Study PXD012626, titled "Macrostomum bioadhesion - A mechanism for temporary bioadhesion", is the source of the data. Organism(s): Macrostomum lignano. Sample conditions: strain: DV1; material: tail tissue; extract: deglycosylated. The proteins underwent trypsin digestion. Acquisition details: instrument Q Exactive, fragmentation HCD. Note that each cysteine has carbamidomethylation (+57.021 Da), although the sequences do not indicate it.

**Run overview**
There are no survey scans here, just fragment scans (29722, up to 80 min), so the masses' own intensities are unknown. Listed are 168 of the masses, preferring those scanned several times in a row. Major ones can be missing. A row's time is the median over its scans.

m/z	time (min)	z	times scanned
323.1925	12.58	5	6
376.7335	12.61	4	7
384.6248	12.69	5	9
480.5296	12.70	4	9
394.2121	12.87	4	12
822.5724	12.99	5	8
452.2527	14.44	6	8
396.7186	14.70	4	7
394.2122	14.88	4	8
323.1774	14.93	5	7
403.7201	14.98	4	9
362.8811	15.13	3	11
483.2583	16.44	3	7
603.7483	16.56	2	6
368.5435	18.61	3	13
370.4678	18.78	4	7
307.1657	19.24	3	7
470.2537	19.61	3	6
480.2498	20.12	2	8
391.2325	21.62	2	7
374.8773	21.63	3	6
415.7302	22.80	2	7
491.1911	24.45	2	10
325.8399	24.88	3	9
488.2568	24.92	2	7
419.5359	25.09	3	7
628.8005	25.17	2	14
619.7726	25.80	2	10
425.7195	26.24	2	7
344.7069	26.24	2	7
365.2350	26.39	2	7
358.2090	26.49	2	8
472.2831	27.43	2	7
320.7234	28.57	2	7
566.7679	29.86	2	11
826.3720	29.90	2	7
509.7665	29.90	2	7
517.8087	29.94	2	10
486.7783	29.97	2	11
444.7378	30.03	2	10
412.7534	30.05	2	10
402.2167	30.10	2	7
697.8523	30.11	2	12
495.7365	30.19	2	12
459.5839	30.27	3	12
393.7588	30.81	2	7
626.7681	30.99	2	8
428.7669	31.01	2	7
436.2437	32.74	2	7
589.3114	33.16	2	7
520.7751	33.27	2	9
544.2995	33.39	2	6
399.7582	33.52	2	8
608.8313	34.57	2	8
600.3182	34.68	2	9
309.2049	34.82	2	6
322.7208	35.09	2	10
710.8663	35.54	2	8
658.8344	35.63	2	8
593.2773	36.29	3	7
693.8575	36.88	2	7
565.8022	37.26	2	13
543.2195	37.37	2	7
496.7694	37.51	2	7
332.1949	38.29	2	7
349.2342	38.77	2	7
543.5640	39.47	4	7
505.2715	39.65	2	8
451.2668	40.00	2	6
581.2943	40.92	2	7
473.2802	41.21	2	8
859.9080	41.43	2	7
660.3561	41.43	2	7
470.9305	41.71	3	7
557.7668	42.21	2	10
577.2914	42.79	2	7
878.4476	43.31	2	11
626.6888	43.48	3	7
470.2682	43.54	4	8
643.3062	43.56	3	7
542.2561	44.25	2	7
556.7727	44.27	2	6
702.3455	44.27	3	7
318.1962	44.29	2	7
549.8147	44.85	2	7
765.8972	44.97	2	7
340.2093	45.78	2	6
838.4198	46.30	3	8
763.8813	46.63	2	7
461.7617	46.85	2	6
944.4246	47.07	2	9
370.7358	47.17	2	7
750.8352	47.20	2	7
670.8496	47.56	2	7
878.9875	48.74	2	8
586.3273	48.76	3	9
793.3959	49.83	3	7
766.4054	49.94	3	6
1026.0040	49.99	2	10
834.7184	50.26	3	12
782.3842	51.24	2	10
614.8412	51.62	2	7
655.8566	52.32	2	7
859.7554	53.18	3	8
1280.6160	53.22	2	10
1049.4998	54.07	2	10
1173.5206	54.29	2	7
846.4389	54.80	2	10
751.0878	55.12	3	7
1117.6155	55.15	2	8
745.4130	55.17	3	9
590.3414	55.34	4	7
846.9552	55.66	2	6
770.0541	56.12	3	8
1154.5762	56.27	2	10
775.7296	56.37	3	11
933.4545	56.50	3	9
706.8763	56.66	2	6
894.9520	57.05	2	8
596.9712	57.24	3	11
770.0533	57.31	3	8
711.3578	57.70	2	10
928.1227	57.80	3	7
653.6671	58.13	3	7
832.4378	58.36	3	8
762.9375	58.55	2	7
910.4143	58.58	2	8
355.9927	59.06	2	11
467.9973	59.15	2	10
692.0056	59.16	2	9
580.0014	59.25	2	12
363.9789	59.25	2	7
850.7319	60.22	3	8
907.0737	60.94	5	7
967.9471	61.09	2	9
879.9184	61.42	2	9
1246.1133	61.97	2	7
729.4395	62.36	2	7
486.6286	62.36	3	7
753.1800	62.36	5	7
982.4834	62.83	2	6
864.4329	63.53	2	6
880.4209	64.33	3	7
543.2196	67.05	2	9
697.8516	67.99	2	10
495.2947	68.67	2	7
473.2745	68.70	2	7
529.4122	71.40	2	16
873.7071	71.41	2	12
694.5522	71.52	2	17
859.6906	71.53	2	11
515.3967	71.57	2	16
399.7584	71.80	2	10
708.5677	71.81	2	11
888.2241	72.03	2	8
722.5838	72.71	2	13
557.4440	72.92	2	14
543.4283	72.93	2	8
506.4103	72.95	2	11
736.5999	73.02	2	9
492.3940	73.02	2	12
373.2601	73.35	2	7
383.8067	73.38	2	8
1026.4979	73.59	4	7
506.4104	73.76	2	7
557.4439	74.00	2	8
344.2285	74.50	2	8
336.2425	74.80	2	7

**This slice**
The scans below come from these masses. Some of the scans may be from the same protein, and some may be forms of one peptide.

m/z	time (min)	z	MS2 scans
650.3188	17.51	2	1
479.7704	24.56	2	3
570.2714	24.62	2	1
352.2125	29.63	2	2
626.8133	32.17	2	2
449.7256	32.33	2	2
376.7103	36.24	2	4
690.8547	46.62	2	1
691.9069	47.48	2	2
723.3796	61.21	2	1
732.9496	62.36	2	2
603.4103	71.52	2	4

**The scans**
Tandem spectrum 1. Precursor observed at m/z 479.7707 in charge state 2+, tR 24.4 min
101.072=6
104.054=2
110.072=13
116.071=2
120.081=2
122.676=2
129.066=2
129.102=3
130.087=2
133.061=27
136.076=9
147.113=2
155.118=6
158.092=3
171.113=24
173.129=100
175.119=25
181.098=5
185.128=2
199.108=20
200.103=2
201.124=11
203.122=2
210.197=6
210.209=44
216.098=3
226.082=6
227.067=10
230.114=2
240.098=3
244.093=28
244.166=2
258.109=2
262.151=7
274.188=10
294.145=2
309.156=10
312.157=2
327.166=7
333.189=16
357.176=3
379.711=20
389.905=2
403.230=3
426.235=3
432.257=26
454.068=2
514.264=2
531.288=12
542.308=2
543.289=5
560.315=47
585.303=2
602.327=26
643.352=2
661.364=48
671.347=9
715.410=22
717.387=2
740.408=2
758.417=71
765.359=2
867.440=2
Fragment matches:
y1 175.119
y2 262.151
y3 333.189
y4 432.257
y5 560.315
y6 661.364
y7 758.417
y7^2+ 379.711
b2 201.124
y1-NH3 158.092
y5-H2O 542.308
y5-NH3 543.289
y6-H2O 643.352
y7-H2O 740.408
a2 173.129
int(VA) 171.113
int(PT-H2O) 181.098
int(PT) 199.108
int(TQ) 230.114
int(PTQ-H2O) 309.156
int(PTQ) 327.166
int(PTQV) 426.235
imm(Q) 101.072
Assignment: SLPTQVASR
Chance of being right: 99%
Protein: Large ribosomal subunit protein eL6 (A0A1I8J7E8)

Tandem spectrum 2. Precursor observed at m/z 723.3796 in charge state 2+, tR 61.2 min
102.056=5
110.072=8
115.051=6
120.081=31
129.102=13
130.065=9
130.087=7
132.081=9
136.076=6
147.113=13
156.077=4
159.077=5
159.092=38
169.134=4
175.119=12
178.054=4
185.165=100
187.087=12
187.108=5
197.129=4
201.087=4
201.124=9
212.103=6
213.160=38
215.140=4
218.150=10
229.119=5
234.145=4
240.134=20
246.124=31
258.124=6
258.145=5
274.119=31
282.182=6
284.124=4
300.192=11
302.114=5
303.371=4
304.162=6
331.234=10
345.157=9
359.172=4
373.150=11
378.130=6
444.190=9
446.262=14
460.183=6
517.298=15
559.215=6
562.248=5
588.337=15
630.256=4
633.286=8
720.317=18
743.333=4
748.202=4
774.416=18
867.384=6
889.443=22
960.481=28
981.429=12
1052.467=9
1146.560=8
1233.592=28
Fragment matches:
y1 147.113
y2 218.150
y3 331.234
y4 446.262
y5 517.298
y6 588.337
y7 774.416
y8 889.443
y9 960.481
y10 1146.560
y11 1233.592
b2 213.160
b3 300.192
y1-H2O 129.102
y1-NH3 130.087
y2-NH3 201.124
b3-H2O 282.182
a2 185.165
int(VS) 187.108
int(DL) 229.119
int(SW-CO) 246.124
int(WA) 258.124
int(SW) 274.119
int(DW) 302.114
int(SWA) 345.157
int(WAD) 373.150
int(ADWA) 444.190
int(SWAD) 460.183
imm(W) 159.092
Assignment: LVSWADWAADLAK
Chance of being right: 99%
Protein: Glycogen debranching enzyme (A0A1I8HGY8)

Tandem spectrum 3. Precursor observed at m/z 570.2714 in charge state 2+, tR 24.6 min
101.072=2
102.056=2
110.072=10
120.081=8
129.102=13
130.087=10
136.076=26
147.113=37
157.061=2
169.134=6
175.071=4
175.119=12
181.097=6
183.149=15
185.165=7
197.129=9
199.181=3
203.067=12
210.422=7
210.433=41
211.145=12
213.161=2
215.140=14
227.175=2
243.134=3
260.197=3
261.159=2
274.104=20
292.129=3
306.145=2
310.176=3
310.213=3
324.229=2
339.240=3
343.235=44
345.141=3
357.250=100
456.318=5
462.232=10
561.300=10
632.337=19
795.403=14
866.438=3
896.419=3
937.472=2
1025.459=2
Fragment matches:
y1 175.119
y4 462.232
y5 561.300
y6 632.337
y7 795.403
y8 866.438
y9 937.472
b2 203.067
b3 274.104
b4 345.141
a2 175.071
int(AAY) 306.145
imm(E) 102.056
imm(Y) 136.076
Assignment: SDAAYAVSAER
Chance of being right: 99%
Protein: Large ribosomal subunit protein eL6 (A0A1I8J7E8)

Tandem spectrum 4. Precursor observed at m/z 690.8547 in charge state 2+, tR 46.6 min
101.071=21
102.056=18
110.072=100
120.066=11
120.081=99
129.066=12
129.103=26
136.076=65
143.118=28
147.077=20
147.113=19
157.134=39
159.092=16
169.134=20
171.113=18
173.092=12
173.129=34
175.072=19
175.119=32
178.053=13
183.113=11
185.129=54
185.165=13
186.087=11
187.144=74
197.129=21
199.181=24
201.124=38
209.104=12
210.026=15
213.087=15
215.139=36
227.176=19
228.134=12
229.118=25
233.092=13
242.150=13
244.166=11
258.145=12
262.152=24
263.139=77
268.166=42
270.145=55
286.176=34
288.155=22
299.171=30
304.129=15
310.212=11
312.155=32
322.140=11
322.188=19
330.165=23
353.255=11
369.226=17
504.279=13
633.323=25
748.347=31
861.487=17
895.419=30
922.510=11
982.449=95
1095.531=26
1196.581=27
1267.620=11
Fragment matches:
y1 175.119
y2 262.152
y4 504.279
y5 633.323
y6 748.347
y7 895.419
y8 982.449
y9 1095.531
y10 1196.581
y11 1267.620
b2 185.129
b3 286.176
b3-H2O 268.166
a2 157.134
int(LES-H2O) 312.155
int(LES) 330.165
imm(E) 102.056
imm(F) 120.081
Assignment: IATLSFDELESR
Chance of being right: 99%
Protein: EF-hand domain-containing protein (BOX15_Mlig029914g1, A0A267GWT0)

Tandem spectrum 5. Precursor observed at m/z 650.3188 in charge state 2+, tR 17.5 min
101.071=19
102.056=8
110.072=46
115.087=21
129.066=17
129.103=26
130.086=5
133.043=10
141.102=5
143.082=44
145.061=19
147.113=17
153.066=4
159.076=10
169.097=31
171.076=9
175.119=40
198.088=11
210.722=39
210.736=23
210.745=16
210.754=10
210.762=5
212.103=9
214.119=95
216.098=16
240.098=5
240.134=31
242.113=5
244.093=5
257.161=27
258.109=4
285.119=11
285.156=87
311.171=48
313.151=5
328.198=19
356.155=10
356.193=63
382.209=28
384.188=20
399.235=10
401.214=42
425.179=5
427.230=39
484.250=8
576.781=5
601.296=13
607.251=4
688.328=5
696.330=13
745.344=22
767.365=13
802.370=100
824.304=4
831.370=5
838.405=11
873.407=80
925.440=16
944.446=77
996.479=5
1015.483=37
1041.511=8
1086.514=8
Fragment matches:
y1 175.119
y3 401.214
y5 601.296
y6 688.328
y7 745.344
y8 802.370
y9 873.407
y10 944.446
y11 1015.483
y12 1086.514
b2 143.082
b3 214.119
b4 285.156
b5 356.193
b6 427.230
b13 996.479
y3-NH3 384.188
a2 115.087
a4 257.161
a5 328.198
a6 399.235
int(AG-CO) 101.071
int(AG) 129.066
int(GS) 145.061
int(SA) 159.076
int(GSA-H2O) 198.088
int(GSA) 216.098
imm(E) 102.056
Assignment: AAAAAAAGGSAEPER
Chance of being right: 99%
Protein: Pacifastin domain-containing protein (BOX15_Mlig033905g1, A0A267EYY8)

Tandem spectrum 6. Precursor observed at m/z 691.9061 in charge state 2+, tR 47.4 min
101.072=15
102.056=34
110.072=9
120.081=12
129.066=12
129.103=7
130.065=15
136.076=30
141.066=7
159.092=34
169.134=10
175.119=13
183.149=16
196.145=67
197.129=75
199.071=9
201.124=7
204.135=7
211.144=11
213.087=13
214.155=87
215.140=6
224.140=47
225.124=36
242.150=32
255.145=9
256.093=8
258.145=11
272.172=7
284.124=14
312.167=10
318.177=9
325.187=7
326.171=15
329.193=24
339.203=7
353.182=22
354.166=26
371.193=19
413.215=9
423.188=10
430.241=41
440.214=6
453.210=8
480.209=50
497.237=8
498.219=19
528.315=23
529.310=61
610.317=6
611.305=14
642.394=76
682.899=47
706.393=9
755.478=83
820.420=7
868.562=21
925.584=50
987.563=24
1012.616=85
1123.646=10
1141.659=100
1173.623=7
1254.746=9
Fragment matches:
y1 175.119
y2 272.172
y3 329.193
y4 430.241
y5 529.310
y6 642.394
y7 755.478
y8 868.562
y9 925.584
y10 1012.616
y11 1141.659
y12 1254.746
b2 242.150
b3 371.193
y2-NH3 255.145
y3-NH3 312.167
y4-NH3 413.215
y11-H2O 1123.646
b2-H2O 224.140
b2-NH3 225.124
b3-H2O 353.182
b3-NH3 354.166
b4-H2O 440.214
b5-H2O 497.237
b5-NH3 498.219
b6-H2O 610.317
b6-NH3 611.305
a1 101.072
a2 214.155
prec-H2O^2+ 682.899
int(VT) 201.124
int(SGL) 258.145
imm(E) 102.056
Assignment: QLESGLLLVTGPR
Chance of being right: 99%
Protein: Large ribosomal subunit protein eL6 (A0A1I8J7E8)

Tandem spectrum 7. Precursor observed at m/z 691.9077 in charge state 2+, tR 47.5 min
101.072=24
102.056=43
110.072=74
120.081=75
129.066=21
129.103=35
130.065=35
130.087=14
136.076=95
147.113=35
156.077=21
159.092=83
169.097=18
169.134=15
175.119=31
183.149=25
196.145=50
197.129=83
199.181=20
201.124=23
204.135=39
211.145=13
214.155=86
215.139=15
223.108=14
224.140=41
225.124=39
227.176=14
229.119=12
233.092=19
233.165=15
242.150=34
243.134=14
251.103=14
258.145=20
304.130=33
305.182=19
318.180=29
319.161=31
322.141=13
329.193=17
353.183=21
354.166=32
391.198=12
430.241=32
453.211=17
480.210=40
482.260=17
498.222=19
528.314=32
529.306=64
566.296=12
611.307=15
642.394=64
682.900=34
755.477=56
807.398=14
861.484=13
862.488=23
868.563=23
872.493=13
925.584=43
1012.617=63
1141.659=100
The same precursor as scan 6 and at about the same time. Shared peaks include that scan's y4, y5, y6, y7, y8, y9, y10 and y11.
Fragment matches:
y1 175.119
y3 329.193
y4 430.241
y5 529.306
y6 642.394
y7 755.477
y8 868.563
y9 925.584
y10 1012.617
y11 1141.659
b2 242.150
b2-H2O 224.140
b2-NH3 225.124
b3-H2O 353.183
b3-NH3 354.166
b5-NH3 498.222
b6-NH3 611.307
a1 101.072
a2 214.155
prec-H2O^2+ 682.900
int(SGL) 258.145
imm(E) 102.056
Assignment: QLESGLLLVTGPR
Chance of being right: 99%
Protein: Large ribosomal subunit protein eL6 (A0A1I8J7E8)

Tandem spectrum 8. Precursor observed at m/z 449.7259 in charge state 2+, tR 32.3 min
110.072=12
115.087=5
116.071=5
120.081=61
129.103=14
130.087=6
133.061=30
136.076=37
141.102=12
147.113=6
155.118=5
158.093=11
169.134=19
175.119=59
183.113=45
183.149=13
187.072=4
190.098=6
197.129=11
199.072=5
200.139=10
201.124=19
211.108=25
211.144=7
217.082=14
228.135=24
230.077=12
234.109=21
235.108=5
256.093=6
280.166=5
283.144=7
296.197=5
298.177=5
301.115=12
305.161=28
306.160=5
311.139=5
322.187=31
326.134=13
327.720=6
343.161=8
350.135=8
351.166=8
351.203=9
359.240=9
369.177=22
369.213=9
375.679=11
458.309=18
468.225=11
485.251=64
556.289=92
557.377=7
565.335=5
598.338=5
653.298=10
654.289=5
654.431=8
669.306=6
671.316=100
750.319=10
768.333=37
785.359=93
Fragment matches:
y1 175.119
y2 322.187
y3 485.251
y4 556.289
y5 671.316
y6 785.359
b2 228.135
b3 343.161
y1-NH3 158.093
y2-NH3 305.161
y3-NH3 468.225
y5-H2O 653.298
y5-NH3 654.289
y6-NH3 768.333
b2-NH3 211.108
b3-NH3 326.134
a2 200.139
int(DA) 187.072
int(ND) 230.077
int(AY) 235.108
int(YF-CO) 283.144
int(NDA) 301.115
int(YF) 311.139
int(DAY) 350.135
imm(F) 120.081
imm(Y) 136.076
Assignment: LNDAYFR
Chance of being right: 99%
Protein: Large ribosomal subunit protein eL6 (A0A1I8J7E8)

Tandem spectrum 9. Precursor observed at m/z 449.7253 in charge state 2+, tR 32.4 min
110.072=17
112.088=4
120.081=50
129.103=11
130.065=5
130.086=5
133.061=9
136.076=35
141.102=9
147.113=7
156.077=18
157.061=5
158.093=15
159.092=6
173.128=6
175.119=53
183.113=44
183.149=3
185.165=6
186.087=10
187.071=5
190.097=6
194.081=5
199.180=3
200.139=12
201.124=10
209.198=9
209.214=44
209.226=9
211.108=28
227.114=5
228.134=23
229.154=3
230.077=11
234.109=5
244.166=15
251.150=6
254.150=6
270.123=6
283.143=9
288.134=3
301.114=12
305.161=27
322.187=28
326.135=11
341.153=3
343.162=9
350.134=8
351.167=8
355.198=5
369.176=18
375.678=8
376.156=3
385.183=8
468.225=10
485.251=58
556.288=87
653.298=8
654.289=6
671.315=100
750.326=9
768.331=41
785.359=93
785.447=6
Same precursor as scan 8 and at about the same time. Recurring here: scan 8's b2, b3, y1, y2, y3, y4, y5 and y6.
Fragment matches:
y1 175.119
y2 322.187
y3 485.251
y4 556.288
y5 671.315
y6 785.359
b2 228.134
b3 343.162
y1-NH3 158.093
y2-NH3 305.161
y3-NH3 468.225
y5-H2O 653.298
y5-NH3 654.289
y6-NH3 768.331
b2-NH3 211.108
b3-NH3 326.135
a2 200.139
int(DA) 187.071
int(ND) 230.077
int(NDA) 301.114
int(DAY) 350.134
imm(R-NH3) 112.088
imm(F) 120.081
imm(Y) 136.076
Assignment: LNDAYFR
Chance of being right: 99%
Protein: Large ribosomal subunit protein eL6 (A0A1I8J7E8)

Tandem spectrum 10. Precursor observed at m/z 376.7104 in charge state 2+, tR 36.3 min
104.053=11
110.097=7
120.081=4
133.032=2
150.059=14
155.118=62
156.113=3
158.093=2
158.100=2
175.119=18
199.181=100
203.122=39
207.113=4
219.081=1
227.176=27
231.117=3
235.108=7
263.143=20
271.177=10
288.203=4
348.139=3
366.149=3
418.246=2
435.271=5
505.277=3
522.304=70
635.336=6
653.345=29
Fragment matches: none made
Assignment: no peptide assigned

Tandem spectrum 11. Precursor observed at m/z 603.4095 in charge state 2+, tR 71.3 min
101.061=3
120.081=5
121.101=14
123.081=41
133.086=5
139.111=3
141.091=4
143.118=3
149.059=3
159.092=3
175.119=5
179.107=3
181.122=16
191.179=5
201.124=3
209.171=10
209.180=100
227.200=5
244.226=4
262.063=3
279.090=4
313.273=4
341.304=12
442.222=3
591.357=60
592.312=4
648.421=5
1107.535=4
Fragment matches: none made
Assignment: unidentified

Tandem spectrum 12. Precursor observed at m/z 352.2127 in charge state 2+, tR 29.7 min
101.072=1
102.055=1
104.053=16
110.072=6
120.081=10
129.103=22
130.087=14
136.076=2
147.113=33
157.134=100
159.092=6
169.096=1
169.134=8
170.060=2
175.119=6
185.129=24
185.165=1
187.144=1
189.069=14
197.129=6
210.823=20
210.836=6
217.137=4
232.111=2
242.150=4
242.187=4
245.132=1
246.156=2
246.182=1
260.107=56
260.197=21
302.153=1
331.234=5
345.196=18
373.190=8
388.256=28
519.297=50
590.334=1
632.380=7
Fragment matches:
y1 147.113
y2 260.197
y3 331.234
y4 388.256
y5 519.297
y6 632.380
b2 185.129
b4 373.190
y1-H2O 129.103
y1-NH3 130.087
y2-H2O 242.187
a2 157.134
a4 345.196
int(MG) 189.069
int(LM-CO) 217.137
int(GAI) 242.150
int(LM) 245.132
int(MGA) 260.107
int(LMG) 302.153
imm(M) 104.053
Assignment: ALMGAIK
Chance of being right: 99%
Protein: Large ribosomal subunit protein eL6 (A0A1I8J7E8)

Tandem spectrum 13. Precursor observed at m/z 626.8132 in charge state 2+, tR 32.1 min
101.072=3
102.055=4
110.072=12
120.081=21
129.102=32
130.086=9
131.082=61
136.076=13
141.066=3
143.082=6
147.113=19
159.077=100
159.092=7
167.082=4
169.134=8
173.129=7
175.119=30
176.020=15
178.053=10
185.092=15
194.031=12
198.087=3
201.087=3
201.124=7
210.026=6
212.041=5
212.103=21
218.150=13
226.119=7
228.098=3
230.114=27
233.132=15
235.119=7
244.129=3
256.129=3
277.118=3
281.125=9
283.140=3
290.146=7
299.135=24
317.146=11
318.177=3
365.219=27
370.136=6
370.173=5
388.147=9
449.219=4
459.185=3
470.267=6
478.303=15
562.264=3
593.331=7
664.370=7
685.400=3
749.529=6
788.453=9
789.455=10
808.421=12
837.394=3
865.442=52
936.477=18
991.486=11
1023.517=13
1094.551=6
Fragment matches:
y1 147.113
y2 218.150
y3 365.219
y4 478.303
y5 593.331
y6 664.370
y8 808.421
y9 865.442
y10 936.477
y11 1023.517
y12 1094.551
b2 159.077
b3 230.114
b4 317.146
y1-H2O 129.102
y1-NH3 130.086
y2-NH3 201.124
b2-H2O 141.066
b3-H2O 212.103
b4-H2O 299.135
b5-H2O 370.173
a2 131.082
int(AA) 143.082
imm(F) 120.081
Assignment: SAASAGGSADIFAK
Chance of being right: 99%
Protein: Large ribosomal subunit protein eL6 (A0A1I8J7E8)

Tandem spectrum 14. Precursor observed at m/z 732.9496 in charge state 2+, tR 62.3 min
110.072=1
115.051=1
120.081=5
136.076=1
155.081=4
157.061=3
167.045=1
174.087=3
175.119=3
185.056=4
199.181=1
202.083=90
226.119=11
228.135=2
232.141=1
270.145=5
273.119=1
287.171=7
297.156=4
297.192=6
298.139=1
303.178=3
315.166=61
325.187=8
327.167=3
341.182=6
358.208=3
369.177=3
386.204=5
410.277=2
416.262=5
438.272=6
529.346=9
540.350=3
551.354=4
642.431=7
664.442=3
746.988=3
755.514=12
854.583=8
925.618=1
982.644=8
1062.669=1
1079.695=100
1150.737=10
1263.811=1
Fragment matches:
y1 175.119
y2 232.141
y3 303.178
y4 416.262
y5 529.346
y6 642.431
y7 755.514
y8 854.583
y9 925.618
y10 982.644
y11 1079.695
y11^2+ 540.350
y12 1150.737
y13 1263.811
b2 202.083
b3 315.166
b4 386.204
y11-NH3 1062.669
b2-NH3 185.056
b3-H2O 297.156
b3-NH3 298.139
b4-NH3 369.177
a2 174.087
a3 287.171
a4 358.208
int(PG) 155.081
int(APG) 226.119
int(NL) 228.135
int(PGAV) 325.187
int(PGAVL) 438.272
int(PGAVLI) 551.354
Assignment: SNLAPGAVLILLAGR
Chance of being right: 99%
Protein: Large ribosomal subunit protein eL6 (A0A1I8J7E8)

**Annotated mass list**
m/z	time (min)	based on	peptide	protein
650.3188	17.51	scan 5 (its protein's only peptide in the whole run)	AAAAAAAGGSAEPER	Pacifastin domain-containing protein (A0A267EYY8) (rests on one peptide)
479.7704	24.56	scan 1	SLPTQVASR	Large ribosomal subunit protein eL6 (A0A1I8J7E8)
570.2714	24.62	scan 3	SDAAYAVSAER	Large ribosomal subunit protein eL6 (A0A1I8J7E8)
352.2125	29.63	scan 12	ALMGAIK	Large ribosomal subunit protein eL6 (A0A1I8J7E8)
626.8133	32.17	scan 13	SAASAGGSADIFAK	Large ribosomal subunit protein eL6 (A0A1I8J7E8)
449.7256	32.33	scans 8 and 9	LNDAYFR	Large ribosomal subunit protein eL6 (A0A1I8J7E8)
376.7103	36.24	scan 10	unassigned	-
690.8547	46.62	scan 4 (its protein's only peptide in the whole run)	IATLSFDELESR	EF-hand domain-containing protein (A0A267GWT0) (rests on one peptide)
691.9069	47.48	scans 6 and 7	QLESGLLLVTGPR	Large ribosomal subunit protein eL6 (A0A1I8J7E8)
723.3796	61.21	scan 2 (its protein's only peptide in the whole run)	LVSWADWAADLAK	Glycogen debranching enzyme (A0A1I8HGY8) (rests on one peptide)
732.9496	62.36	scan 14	SNLAPGAVLILLAGR	Large ribosomal subunit protein eL6 (A0A1I8J7E8)
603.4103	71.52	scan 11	unassigned	-

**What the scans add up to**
- Scans 1, 3, 6, 7, 8, 9, 12, 13 and 14: 7 peptides of Large ribosomal subunit protein eL6 (A0A1I8J7E8). These scans cover residues 82-90, 109-123, 134-146, 179-185, 193-217 and 227-233 of its 771 residues.